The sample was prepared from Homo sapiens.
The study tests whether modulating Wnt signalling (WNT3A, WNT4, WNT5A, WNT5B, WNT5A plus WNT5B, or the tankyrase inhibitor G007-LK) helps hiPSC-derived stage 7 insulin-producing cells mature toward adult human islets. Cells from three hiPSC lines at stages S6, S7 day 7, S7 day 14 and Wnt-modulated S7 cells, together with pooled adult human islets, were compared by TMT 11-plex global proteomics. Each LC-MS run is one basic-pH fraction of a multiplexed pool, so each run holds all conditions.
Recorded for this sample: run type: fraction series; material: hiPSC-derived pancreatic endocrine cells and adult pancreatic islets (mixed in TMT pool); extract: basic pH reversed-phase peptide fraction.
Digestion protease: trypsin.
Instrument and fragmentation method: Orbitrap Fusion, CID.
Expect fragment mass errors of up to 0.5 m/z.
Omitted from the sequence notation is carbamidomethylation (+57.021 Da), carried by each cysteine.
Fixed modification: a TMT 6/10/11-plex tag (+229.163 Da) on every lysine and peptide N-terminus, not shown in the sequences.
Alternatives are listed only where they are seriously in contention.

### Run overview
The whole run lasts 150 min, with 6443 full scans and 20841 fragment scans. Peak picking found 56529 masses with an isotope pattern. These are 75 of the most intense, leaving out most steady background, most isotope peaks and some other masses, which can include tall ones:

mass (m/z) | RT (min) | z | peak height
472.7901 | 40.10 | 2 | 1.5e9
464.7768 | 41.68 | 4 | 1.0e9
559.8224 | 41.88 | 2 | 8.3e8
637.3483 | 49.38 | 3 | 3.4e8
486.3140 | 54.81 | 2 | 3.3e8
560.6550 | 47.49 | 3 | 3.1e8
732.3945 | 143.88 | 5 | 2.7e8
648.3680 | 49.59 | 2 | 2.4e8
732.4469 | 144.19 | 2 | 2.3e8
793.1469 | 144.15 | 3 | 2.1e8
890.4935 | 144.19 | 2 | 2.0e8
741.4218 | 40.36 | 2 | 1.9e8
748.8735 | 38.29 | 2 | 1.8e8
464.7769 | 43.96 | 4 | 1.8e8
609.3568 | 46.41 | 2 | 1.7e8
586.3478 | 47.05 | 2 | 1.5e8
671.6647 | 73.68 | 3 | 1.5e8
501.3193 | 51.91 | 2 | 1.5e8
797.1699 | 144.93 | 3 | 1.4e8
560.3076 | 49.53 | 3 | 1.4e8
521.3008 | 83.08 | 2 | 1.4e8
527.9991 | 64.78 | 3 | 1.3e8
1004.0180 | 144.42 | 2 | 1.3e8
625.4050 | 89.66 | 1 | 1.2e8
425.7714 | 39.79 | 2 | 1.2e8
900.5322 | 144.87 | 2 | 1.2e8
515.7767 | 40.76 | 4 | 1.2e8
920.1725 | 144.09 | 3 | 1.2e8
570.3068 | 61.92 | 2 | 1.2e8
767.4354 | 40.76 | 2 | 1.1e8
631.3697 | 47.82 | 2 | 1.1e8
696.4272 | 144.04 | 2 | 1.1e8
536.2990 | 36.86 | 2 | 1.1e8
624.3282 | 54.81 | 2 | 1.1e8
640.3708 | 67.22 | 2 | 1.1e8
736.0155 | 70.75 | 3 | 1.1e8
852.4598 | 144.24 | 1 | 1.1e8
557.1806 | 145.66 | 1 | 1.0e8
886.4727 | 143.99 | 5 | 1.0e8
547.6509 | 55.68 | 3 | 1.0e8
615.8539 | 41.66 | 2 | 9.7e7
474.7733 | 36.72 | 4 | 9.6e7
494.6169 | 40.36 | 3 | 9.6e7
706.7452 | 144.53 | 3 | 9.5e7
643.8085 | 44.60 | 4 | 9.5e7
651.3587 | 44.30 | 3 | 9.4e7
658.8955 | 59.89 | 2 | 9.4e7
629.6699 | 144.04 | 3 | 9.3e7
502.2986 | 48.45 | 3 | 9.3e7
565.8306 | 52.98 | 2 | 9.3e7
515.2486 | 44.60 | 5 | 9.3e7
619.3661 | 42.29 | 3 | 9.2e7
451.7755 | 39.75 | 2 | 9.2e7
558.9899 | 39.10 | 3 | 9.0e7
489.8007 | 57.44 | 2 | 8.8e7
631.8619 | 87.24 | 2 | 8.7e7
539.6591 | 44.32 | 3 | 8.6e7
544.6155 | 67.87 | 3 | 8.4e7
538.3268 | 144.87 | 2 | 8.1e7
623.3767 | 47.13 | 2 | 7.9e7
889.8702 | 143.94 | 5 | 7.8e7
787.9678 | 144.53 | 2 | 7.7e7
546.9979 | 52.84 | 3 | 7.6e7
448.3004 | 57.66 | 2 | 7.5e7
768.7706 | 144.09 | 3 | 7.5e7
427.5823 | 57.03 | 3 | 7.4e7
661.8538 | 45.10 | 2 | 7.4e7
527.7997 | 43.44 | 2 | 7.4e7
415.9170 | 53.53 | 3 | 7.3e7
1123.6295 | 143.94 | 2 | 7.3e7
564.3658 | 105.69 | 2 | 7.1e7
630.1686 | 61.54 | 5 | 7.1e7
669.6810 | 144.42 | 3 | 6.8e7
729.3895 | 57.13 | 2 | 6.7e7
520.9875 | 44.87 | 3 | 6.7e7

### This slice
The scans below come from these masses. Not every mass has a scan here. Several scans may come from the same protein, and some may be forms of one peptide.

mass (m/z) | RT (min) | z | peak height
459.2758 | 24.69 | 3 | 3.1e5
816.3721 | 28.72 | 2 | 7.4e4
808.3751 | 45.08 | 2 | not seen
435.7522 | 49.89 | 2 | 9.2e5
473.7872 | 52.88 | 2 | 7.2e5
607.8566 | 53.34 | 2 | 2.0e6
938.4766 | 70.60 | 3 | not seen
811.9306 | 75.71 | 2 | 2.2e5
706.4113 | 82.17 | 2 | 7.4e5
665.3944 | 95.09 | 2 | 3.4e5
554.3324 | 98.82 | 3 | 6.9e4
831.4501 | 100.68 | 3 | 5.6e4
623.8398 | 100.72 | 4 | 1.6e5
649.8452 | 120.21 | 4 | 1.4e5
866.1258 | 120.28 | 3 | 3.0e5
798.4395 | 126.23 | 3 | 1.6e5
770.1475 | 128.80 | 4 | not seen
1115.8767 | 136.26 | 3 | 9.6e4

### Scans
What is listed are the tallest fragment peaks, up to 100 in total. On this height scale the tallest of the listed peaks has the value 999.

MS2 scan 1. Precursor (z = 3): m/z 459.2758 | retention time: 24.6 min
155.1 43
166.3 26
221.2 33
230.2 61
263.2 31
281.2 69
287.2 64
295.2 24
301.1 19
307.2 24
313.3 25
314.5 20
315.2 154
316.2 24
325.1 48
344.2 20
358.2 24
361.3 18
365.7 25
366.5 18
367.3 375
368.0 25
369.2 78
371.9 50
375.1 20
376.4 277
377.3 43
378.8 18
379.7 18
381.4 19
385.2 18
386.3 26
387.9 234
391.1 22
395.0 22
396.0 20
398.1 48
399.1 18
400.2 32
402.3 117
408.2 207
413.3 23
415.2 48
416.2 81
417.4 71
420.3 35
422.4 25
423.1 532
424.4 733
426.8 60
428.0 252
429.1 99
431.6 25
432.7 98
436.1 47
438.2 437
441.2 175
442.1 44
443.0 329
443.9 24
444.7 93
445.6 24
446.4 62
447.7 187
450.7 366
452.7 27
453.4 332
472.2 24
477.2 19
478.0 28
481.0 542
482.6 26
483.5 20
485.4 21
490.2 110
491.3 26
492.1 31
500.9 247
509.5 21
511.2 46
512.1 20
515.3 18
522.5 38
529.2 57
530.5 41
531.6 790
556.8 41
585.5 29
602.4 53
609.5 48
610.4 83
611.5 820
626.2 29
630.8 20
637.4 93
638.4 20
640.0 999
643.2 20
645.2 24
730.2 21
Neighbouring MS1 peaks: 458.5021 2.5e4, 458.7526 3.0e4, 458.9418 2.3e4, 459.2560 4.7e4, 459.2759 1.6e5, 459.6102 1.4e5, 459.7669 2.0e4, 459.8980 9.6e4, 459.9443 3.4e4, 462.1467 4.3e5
Leading candidate: no confident match

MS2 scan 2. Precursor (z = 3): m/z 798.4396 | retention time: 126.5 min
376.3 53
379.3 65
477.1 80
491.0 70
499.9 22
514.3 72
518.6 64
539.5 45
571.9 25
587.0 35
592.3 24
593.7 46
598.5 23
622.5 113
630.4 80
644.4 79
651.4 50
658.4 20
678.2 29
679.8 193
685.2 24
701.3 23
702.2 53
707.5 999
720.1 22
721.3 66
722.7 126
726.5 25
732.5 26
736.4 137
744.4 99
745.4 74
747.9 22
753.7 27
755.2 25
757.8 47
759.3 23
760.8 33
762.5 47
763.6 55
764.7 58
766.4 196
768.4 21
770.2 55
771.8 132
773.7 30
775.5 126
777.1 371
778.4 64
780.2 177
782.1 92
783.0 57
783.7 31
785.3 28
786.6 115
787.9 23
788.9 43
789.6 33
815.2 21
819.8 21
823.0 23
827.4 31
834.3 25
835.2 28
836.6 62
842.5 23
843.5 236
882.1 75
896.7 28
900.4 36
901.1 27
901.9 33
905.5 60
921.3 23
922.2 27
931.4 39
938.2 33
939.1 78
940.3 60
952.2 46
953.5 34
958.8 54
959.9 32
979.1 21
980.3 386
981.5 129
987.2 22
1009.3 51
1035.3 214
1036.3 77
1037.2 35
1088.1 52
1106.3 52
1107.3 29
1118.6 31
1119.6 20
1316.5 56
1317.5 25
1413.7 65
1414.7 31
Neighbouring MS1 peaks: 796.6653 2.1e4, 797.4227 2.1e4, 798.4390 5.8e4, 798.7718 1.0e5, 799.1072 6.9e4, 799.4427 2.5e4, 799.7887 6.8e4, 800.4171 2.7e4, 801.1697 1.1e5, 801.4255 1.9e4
Leading candidate: ASLENVHPPIAPPPTEIPER
How sure: 0.99
Labelled peaks: [(514.3, "y4"), (630.4, "b4"), (679.8, "b11 2+"), (707.5, "y13 2+"), (744.4, "y6 or b5"), (777.1, "b13 2+"), (843.5, "b6"), (980.3, "b7"), (981.5, "b7 iso1"), (1413.7, "y13"), (1414.7, "y13 iso1")]

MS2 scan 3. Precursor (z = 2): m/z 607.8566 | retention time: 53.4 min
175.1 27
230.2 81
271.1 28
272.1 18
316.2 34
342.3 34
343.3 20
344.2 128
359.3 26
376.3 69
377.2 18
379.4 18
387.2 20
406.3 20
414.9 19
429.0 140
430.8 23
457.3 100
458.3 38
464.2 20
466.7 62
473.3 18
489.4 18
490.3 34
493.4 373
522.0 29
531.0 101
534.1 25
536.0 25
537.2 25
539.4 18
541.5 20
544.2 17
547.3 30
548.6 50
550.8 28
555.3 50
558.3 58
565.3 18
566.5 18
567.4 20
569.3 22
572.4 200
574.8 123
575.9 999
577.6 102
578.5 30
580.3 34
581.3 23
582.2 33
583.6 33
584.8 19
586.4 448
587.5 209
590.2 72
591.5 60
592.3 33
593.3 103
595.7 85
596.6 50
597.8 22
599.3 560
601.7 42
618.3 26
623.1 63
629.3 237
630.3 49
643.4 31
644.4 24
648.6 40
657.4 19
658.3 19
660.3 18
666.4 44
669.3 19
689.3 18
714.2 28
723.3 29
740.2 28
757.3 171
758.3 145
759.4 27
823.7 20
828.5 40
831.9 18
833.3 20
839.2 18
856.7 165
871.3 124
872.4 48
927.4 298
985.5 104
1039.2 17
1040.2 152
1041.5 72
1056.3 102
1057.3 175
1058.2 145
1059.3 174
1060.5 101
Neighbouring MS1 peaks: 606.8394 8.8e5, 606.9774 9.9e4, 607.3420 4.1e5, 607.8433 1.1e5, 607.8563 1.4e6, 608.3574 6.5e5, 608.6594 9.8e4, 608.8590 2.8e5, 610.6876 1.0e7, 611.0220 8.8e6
Leading candidate: NLEGNVALR
How sure: 0.99
Labelled peaks: [(175.1, "y1"), (271.1, "y2-NH3"), (316.2, "a1"), (344.2, "b1"), (359.3, "y3"), (457.3, "b2"), (555.3, "y5-NH3"), (558.3, "a3"), (569.3, "b3-NH3"), (572.4, "y5"), (586.4, "b3"), (587.5, "b3 iso1"), (629.3, "y6"), (630.3, "y6 iso1"), (643.4, "b4"), (757.3, "b5"), (828.5, "a6"), (856.7, "b6"), (871.3, "y8"), (872.4, "y8 iso1"), (927.4, "b7")]

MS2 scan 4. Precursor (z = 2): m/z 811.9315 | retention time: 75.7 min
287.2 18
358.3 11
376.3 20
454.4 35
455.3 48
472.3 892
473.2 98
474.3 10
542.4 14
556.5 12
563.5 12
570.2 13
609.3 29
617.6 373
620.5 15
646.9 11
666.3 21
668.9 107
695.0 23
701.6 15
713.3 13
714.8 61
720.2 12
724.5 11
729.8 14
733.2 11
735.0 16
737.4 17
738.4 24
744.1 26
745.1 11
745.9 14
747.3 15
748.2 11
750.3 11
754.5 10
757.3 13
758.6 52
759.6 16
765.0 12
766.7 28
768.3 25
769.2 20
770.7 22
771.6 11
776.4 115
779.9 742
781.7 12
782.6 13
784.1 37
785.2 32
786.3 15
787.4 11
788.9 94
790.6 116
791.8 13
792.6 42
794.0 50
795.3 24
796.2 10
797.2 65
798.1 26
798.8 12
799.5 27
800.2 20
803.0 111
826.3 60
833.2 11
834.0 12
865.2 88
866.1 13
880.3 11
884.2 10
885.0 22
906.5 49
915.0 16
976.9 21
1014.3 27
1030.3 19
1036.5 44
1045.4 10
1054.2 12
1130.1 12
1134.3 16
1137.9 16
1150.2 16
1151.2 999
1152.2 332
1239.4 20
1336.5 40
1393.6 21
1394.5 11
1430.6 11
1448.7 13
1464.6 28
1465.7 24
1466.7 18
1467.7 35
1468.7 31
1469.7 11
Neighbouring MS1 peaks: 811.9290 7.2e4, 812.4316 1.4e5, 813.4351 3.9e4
Leading candidate: GPPQGCPLDPLSR
How sure: 0.99
Labelled peaks: [(455.3, "y4-NH3"), (472.3, "y4"), (473.2, "y4 iso1"), (609.3, "b4"), (666.3, "b5"), (668.9, "y12 2+"), (797.2, "y7"), (798.1, "y7 iso1"), (803.0, "prec-H2O 2+"), (826.3, "b6"), (906.5, "b7-NH3"), (1014.3, "y9"), (1036.5, "b8"), (1151.2, "b9"), (1152.2, "b9 iso1"), (1239.4, "y11"), (1336.5, "y12")]

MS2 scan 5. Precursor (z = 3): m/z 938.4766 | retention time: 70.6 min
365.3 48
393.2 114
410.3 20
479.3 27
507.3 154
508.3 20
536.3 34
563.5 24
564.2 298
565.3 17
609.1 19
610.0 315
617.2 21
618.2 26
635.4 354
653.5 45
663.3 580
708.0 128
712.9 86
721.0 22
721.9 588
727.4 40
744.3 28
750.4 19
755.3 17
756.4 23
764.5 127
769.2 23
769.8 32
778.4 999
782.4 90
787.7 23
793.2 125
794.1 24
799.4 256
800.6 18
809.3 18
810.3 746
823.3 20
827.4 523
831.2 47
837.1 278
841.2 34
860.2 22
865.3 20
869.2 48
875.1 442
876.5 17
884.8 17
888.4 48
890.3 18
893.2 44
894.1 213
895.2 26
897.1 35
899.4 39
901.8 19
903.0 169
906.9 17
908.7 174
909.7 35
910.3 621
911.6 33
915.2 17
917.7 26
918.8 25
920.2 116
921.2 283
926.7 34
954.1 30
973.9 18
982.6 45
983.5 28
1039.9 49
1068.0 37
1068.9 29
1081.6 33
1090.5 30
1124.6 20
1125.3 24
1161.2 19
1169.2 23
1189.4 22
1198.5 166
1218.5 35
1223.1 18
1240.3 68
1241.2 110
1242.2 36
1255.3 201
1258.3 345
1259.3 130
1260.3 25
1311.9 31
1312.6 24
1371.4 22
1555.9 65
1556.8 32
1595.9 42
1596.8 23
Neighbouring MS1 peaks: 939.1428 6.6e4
Leading candidate: CKENLDSHLPPSQNTSELNTA
How sure: 0.99
Labelled peaks: [(610.0, "b6 2+"), (617.2, "y6-NH3"), (653.5, "b7 2+"), (712.9, "b8-H2O 2+"), (721.9, "b8 2+"), (778.4, "b9 2+"), (799.4, "b17 3+"), (827.4, "b10 2+"), (837.1, "b18 3+"), (875.1, "b19 3+ or b11 2+"), (876.5, "b3"), (1090.5, "b15 2+"), (1198.5, "b17 2+"), (1255.3, "b18 2+"), (1258.3, "y12"), (1259.3, "y12 iso1"), (1555.9, "b9"), (1556.8, "b9 iso1"), (1595.9, "y15"), (1596.8, "y15 iso1")]

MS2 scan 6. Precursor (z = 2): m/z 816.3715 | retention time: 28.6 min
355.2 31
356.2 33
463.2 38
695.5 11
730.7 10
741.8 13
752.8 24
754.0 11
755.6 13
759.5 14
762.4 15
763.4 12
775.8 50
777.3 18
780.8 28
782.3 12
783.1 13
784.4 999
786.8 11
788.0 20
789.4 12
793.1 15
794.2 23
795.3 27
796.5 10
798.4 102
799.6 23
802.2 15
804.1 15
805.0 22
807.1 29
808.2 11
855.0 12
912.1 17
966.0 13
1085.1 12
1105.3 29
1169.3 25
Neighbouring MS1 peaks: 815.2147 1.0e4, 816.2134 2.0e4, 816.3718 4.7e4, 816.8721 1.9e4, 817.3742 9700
Leading candidate: M(ox)GITEYNN(deam)QCR
How sure: 0.25
Other possibilities: M(ox)GITEYN(deam)NQCR (prob. 0.05); anything else (prob. 0.70)
The doubt is over which residue is modified.
Labelled peaks (top candidate): [(463.2, "y3"), (1169.3, "b8")]

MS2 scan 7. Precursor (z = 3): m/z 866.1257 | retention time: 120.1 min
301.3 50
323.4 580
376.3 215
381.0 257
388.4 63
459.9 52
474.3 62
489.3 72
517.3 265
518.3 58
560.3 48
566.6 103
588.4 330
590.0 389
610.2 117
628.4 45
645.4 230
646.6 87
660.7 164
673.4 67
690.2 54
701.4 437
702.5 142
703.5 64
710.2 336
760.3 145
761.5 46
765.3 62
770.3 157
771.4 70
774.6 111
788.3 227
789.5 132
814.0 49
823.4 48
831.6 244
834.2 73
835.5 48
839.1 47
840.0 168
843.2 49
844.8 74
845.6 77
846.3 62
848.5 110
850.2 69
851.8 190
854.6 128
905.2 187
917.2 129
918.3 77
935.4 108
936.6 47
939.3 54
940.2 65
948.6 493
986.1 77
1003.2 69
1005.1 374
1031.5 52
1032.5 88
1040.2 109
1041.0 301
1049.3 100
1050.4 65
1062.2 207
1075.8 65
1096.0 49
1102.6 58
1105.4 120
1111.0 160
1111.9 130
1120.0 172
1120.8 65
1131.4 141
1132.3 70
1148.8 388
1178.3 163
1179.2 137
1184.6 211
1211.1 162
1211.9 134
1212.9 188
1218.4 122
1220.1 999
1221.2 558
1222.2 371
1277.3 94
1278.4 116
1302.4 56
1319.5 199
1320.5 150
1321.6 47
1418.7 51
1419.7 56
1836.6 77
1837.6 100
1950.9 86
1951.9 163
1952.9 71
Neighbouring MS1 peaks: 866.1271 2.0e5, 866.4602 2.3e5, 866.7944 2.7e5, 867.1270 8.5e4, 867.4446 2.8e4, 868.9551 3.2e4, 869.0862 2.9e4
Leading candidate: ASEALSFNEVTSGAQDDLRK
How sure: 0.99
Labelled peaks: [(301.3, "b1"), (323.4, "y3 2+"), (376.3, "y1"), (381.0, "y4 2+"), (388.4, "b2"), (489.3, "a3"), (517.3, "b3"), (518.3, "b3 iso1"), (560.3, "a4"), (566.6, "y8 2+"), (588.4, "b4"), (590.0, "b9 2+"), (610.2, "y9 2+"), (628.4, "y3-NH3"), (645.4, "y3"), (646.6, "y3 iso1"), (660.7, "y10 2+"), (673.4, "a5"), (690.2, "b11 2+"), (701.4, "b5"), (702.5, "b5 iso1"), (710.2, "y11 2+"), (770.3, "b6-H2O"), (771.4, "b6-H2O iso1"), (774.6, "y12 2+"), (788.3, "b6 or b14-H2O 2+"), (831.6, "y13 2+"), (905.2, "y14 2+"), (935.4, "b7"), (936.6, "b7 iso1"), (948.6, "y15 2+"), (1005.1, "y16 2+"), (1032.5, "b8-NH3"), (1041.0, "y17 2+"), (1049.3, "b8"), (1050.4, "b8 iso1"), (1096.0, "y18-H2O 2+"), (1105.4, "y18 2+"), (1111.0, "b19 2+"), (1148.8, "y19 2+"), (1319.5, "y10"), (1320.5, "y10 iso1"), (1418.7, "y11"), (1419.7, "y11 iso1"), (1951.9, "b17"), (1952.9, "b17 iso1")]

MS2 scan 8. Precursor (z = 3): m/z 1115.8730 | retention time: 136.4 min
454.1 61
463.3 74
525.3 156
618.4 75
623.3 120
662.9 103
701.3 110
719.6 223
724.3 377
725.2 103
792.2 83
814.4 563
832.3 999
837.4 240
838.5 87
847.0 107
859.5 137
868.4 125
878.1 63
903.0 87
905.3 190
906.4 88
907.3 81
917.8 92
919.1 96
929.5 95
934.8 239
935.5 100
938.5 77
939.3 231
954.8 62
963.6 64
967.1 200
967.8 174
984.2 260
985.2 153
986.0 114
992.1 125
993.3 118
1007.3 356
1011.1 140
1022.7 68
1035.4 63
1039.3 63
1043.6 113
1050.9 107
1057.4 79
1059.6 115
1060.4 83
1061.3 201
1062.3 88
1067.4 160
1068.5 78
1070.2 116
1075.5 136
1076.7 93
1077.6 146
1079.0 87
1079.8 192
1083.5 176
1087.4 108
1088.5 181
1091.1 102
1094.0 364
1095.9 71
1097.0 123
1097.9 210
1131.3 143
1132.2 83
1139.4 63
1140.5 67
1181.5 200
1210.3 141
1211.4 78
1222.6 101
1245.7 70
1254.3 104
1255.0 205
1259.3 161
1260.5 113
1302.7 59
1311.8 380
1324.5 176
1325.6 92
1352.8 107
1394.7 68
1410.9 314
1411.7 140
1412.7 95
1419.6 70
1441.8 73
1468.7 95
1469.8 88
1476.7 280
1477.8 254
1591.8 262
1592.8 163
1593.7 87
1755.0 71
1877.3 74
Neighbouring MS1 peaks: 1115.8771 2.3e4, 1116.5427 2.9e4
Leading candidate: HSAPGLLSM(ox)ANSGPSTN(deam)GCQFFITCSK as its M+1 isotope
How sure: 0.85
Other possibilities: HSAPGLLSM(ox)AN(deam)SGPSTNGCQFFITCSK as its M+1 isotope (prob. 0.05)
Labelled peaks (top candidate): [(454.1, "b2"), (463.3, "y2"), (525.3, "b3"), (623.3, "y3"), (662.9, "b11 2+"), (724.3, "y4"), (725.2, "y4 iso1"), (792.2, "b6"), (837.4, "y5"), (838.5, "y5 iso1"), (847.0, "y12 2+"), (905.3, "b7"), (906.4, "b7 iso1"), (934.8, "b17 2+"), (939.3, "y14 2+"), (963.6, "b18 2+"), (967.8, "y15 2+"), (1011.1, "y16 2+"), (1043.6, "b19 2+"), (1139.4, "b9"), (1181.5, "b21 2+"), (1245.7, "b22-H2O 2+"), (1255.0, "b22 2+"), (1394.7, "b12-NH3"), (1410.9, "y24 2+"), (1411.7, "b12"), (1412.7, "b12 iso1"), (1419.6, "y9"), (1441.8, "b25 2+"), (1468.7, "b13"), (1469.8, "b13 iso1"), (1476.7, "y10"), (1477.8, "y10 iso1"), (1591.8, "y11"), (1592.8, "y11 iso1")]

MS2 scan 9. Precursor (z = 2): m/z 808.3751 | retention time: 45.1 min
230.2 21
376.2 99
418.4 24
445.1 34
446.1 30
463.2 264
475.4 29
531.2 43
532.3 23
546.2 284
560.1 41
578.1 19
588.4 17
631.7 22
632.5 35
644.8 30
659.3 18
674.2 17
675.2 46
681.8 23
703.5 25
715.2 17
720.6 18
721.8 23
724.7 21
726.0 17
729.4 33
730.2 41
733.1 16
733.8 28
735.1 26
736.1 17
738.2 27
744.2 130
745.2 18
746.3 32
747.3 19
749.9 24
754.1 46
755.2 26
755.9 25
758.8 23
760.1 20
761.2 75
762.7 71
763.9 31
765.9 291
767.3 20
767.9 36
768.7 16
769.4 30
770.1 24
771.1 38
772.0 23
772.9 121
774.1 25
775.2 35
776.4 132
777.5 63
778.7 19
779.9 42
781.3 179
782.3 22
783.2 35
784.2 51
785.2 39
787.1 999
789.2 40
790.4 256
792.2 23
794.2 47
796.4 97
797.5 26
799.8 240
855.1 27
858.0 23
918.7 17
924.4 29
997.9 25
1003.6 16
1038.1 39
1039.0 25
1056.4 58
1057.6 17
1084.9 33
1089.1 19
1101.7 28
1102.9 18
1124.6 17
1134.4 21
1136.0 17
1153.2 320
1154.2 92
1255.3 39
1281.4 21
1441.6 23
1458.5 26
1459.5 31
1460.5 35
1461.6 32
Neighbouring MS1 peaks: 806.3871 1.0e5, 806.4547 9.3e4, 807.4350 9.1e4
Leading candidate: MGITEYNN(deam)QCR
How sure: 0.98
Labelled peaks: [(445.1, "y3-H2O"), (463.2, "y3"), (531.2, "b3"), (560.1, "y4-H2O"), (578.1, "y4"), (675.2, "y5-NH3"), (744.2, "b5-NH3"), (745.2, "b5-NH3 iso1"), (761.2, "b5"), (855.1, "y6"), (924.4, "b6"), (1153.2, "b8"), (1154.2, "b8 iso1"), (1255.3, "y10"), (1281.4, "b9"), (1441.6, "b10")]

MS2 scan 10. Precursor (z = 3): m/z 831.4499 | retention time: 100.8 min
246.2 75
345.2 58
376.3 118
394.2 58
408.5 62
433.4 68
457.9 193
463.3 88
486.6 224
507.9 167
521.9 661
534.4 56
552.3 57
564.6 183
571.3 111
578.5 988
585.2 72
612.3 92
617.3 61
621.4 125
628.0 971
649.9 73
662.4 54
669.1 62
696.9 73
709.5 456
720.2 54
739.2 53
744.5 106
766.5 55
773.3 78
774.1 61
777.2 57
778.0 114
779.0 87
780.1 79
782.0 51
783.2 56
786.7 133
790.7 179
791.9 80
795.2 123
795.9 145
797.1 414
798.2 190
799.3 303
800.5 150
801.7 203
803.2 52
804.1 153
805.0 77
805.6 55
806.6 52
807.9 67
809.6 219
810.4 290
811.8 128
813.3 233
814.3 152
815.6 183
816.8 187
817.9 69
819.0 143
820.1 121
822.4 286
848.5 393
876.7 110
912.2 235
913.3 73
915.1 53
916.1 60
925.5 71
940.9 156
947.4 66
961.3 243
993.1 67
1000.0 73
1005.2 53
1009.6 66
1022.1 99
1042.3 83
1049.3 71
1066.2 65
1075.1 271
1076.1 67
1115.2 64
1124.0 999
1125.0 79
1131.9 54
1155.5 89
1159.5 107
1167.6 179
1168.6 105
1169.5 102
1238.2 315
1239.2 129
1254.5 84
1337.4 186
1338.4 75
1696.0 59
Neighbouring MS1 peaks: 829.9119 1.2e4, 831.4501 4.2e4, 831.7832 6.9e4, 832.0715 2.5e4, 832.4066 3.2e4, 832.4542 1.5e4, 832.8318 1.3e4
Leading candidate: DKLVGAIVYYDGQHNDAR
How sure: 0.99
Labelled peaks: [(246.2, "y2"), (345.2, "b1"), (457.9, "b4 2+ or y4-NH3"), (486.6, "b5 2+"), (507.9, "y13 3+"), (521.9, "b6 2+"), (578.5, "b7 2+"), (612.3, "y5"), (628.0, "b8 2+"), (669.1, "y11 2+"), (709.5, "b9 2+"), (790.7, "b10 2+"), (797.1, "y7"), (798.2, "y7 iso1"), (815.6, "b3"), (848.5, "b11 2+"), (876.7, "b12 2+"), (912.2, "y8"), (913.3, "y8 iso1"), (940.9, "b13 2+"), (1009.6, "b14 2+"), (1042.3, "b6"), (1124.0, "b16 2+"), (1155.5, "b7"), (1159.5, "b17 2+"), (1238.2, "y10"), (1239.2, "y10 iso1"), (1254.5, "b8"), (1337.4, "y11"), (1338.4, "y11 iso1"), (1696.0, "b11")]

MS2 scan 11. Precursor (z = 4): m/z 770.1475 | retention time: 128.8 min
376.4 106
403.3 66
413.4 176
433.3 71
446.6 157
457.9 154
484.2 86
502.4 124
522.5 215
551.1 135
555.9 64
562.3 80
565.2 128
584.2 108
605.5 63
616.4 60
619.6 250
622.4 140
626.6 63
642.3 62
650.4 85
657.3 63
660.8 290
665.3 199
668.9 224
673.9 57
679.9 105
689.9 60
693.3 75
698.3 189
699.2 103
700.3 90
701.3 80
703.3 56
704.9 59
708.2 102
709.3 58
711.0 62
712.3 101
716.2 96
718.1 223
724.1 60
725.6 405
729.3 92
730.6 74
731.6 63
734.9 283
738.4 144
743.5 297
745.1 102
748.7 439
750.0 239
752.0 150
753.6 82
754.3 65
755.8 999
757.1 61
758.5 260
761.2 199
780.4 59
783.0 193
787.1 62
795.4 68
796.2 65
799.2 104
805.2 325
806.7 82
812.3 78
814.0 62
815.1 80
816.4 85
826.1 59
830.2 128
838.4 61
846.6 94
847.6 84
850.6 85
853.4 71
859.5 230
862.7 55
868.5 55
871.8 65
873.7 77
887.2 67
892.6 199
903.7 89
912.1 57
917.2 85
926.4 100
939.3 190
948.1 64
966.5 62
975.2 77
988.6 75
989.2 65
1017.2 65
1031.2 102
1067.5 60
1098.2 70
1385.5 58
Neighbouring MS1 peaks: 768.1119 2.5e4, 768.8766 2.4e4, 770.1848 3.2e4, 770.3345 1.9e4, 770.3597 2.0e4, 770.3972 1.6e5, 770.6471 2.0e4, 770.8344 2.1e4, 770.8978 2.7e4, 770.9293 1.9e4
Leading candidate: LVKDGEHVIDQGDDGDNFYVIDR
How sure: 0.99
Labelled peaks: [(403.3, "y3"), (457.9, "b4 2+"), (502.4, "y4"), (551.1, "b6 2+"), (565.2, "b11 3+"), (584.2, "b12 3+"), (619.6, "b7 2+"), (665.3, "y5"), (668.9, "b8 2+"), (679.9, "b15 3+"), (693.3, "y12 2+"), (725.6, "b9 2+"), (783.0, "b10 2+"), (795.4, "y6-NH3"), (805.2, "b18 3+"), (812.3, "y6"), (815.1, "y14 2+"), (926.4, "y7"), (1385.5, "y12")]

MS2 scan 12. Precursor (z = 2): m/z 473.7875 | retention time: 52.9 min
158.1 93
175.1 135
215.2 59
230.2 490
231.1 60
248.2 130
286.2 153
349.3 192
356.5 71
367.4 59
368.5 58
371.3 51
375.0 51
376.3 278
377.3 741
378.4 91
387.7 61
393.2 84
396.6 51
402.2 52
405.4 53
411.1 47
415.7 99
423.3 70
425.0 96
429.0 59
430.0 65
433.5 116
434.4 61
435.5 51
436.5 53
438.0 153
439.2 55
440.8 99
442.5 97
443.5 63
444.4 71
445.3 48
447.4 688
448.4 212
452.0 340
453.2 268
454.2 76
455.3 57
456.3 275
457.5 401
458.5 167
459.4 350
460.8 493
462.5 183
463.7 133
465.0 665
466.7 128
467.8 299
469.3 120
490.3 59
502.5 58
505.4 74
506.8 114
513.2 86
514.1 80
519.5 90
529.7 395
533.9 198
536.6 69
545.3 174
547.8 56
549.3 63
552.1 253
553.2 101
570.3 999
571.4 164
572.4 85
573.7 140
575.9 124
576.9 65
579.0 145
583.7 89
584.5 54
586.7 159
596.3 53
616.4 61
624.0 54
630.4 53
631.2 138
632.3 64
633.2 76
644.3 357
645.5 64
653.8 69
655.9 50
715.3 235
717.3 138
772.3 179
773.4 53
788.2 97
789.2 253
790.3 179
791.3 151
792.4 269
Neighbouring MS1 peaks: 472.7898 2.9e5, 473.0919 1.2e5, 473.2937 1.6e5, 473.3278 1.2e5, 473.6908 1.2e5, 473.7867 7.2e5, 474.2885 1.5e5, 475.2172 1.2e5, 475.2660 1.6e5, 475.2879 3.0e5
Leading candidate: FPAVAGR
How sure: 0.85
Other possibilities: anything else (prob. 0.15)
Labelled peaks: [(175.1, "y1"), (215.2, "y2-NH3"), (349.3, "a1"), (377.3, "b1"), (378.4, "b1 iso1"), (402.2, "y4"), (456.3, "b2-H2O"), (465.0, "prec-H2O 2+"), (545.3, "b3"), (570.3, "y6"), (571.4, "y6 iso1"), (644.3, "b4"), (715.3, "b5"), (772.3, "b6"), (773.4, "b6 iso1")]

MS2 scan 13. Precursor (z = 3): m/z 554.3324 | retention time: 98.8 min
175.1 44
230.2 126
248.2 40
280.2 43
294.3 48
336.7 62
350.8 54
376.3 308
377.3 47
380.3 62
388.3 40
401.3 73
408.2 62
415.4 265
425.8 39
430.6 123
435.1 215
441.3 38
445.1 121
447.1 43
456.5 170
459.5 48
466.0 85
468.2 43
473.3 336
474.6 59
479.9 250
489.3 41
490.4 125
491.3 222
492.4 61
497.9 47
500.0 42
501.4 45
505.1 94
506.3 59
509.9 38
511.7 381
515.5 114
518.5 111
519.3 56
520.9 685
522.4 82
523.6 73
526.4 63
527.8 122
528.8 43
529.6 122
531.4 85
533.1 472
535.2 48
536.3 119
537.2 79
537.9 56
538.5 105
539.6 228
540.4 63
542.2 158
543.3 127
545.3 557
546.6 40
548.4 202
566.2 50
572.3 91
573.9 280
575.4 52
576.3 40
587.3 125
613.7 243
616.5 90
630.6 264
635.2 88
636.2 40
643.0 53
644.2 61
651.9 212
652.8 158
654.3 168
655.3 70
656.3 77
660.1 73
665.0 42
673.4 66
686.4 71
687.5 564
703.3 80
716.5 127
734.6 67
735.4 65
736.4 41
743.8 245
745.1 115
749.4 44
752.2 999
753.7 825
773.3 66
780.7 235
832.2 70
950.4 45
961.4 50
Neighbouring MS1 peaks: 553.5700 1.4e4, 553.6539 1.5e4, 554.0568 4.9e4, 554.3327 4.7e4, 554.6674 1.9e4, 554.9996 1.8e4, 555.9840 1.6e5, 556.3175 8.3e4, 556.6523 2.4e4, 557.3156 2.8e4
Leading candidate: KLEEMGLNLR
How sure: 0.99
Labelled peaks: [(175.1, "y1"), (415.4, "b3 2+"), (479.9, "b4 2+"), (515.5, "y4"), (545.3, "b5 2+"), (548.4, "prec-H2O 3+"), (572.3, "y5"), (573.9, "b6 2+"), (587.3, "b1"), (630.6, "b7 2+"), (687.5, "b8 2+"), (703.3, "y6"), (961.4, "y8")]

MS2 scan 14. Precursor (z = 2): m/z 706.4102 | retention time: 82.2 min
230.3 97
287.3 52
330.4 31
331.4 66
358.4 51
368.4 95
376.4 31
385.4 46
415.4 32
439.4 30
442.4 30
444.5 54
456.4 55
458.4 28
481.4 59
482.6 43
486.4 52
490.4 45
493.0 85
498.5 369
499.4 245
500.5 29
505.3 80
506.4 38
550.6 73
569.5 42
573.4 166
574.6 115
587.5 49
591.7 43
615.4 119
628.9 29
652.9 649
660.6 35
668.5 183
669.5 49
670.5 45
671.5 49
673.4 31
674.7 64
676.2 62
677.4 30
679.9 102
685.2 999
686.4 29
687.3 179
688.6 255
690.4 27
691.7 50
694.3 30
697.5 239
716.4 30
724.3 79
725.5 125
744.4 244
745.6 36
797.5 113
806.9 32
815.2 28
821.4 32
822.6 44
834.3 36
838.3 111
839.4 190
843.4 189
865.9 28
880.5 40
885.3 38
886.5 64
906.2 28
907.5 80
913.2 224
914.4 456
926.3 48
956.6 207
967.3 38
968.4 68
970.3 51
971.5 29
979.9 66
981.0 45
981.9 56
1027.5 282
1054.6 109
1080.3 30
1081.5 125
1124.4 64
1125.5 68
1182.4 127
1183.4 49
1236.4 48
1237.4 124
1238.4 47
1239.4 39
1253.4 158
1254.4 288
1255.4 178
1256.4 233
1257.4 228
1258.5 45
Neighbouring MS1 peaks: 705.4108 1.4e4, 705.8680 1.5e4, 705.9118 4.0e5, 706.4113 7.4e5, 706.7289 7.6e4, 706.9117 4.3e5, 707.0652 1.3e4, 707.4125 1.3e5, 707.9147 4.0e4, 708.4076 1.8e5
Leading candidate: GAGAEEVLAPLR
How sure: 0.99
Labelled peaks: [(287.3, "b1"), (358.4, "b2"), (569.5, "y5"), (615.4, "b5"), (668.5, "y6"), (669.5, "y6 iso1"), (697.5, "prec-H2O 2+"), (716.4, "a6"), (744.4, "b6"), (797.5, "y7"), (843.4, "b7"), (956.6, "b8"), (1027.5, "b9"), (1054.6, "y10"), (1125.5, "y11")]

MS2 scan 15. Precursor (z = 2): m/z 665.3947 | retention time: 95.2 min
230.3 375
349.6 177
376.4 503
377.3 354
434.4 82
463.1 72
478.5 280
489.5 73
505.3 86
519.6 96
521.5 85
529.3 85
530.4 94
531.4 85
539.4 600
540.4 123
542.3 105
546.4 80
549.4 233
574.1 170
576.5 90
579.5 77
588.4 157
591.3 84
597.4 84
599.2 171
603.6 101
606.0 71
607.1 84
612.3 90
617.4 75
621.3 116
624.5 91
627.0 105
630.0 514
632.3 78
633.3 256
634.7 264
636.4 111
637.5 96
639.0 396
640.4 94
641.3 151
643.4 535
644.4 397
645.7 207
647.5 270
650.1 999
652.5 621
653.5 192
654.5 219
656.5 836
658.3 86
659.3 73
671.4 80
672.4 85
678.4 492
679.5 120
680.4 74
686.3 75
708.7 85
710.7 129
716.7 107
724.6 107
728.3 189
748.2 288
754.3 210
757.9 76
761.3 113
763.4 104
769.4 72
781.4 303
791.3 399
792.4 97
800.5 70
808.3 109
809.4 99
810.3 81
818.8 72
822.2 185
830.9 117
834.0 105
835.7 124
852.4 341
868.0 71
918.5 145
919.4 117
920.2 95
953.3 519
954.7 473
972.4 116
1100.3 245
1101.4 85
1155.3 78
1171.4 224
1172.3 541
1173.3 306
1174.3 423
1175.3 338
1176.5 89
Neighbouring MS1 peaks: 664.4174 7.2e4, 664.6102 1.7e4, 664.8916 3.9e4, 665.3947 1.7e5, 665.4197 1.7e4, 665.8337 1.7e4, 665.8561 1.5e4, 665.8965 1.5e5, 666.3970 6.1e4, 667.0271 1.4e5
Leading candidate: FTAEIYK
How sure: 0.99
Labelled peaks: [(376.4, "y1"), (478.5, "b2"), (521.5, "a3 or y2-H2O"), (539.4, "y2"), (540.4, "y2 iso1"), (549.4, "b3"), (652.5, "y3"), (653.5, "y3 iso1"), (656.5, "prec-H2O 2+"), (678.4, "b4"), (679.5, "b4 iso1"), (781.4, "y4"), (791.3, "b5"), (792.4, "b5 iso1"), (852.4, "y5"), (954.7, "b6")]

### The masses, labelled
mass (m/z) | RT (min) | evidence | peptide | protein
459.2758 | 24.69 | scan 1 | no label | -
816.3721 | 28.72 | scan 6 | M(ox)GITEYNN(deam)QCR (only a guess) | IARS1, if the peptide is right
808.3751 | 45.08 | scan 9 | MGITEYNN(deam)QCR | IARS1
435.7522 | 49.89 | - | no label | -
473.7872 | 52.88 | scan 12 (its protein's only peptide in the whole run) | FPAVAGR | DHX40 (rests on one peptide)
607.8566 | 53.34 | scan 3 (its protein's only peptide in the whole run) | NLEGNVALR | SH3YL1 (rests on one peptide)
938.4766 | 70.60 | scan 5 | CKENLDSHLPPSQNTSELNTA | CDK6
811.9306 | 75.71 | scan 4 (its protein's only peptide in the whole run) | GPPQGCPLDPLSR | KIAA1671 (rests on one peptide)
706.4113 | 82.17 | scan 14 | GAGAEEVLAPLR | GARS1
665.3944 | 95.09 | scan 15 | FTAEIYK | FAT1
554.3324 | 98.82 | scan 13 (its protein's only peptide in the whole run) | KLEEMGLNLR | RAB11FIP1 (rests on one peptide)
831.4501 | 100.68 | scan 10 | DKLVGAIVYYDGQHNDAR | GPD2
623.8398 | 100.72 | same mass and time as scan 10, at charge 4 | DKLVGAIVYYDGQHNDAR | GPD2
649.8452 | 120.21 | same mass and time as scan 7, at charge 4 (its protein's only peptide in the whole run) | ASEALSFNEVTSGAQDDLRK | SPG7 (rests on one peptide)
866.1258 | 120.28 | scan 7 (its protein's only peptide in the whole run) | ASEALSFNEVTSGAQDDLRK | SPG7 (rests on one peptide)
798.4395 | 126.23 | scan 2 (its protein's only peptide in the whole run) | ASLENVHPPIAPPPTEIPER | CBLL1 (rests on one peptide)
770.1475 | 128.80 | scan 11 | LVKDGEHVIDQGDDGDNFYVIDR | PRKAR2B
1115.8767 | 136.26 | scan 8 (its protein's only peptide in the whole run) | HSAPGLLSM(ox)ANSGPSTN(deam)GCQFFITCSK as its M+1 isotope | PPIH (rests on one peptide)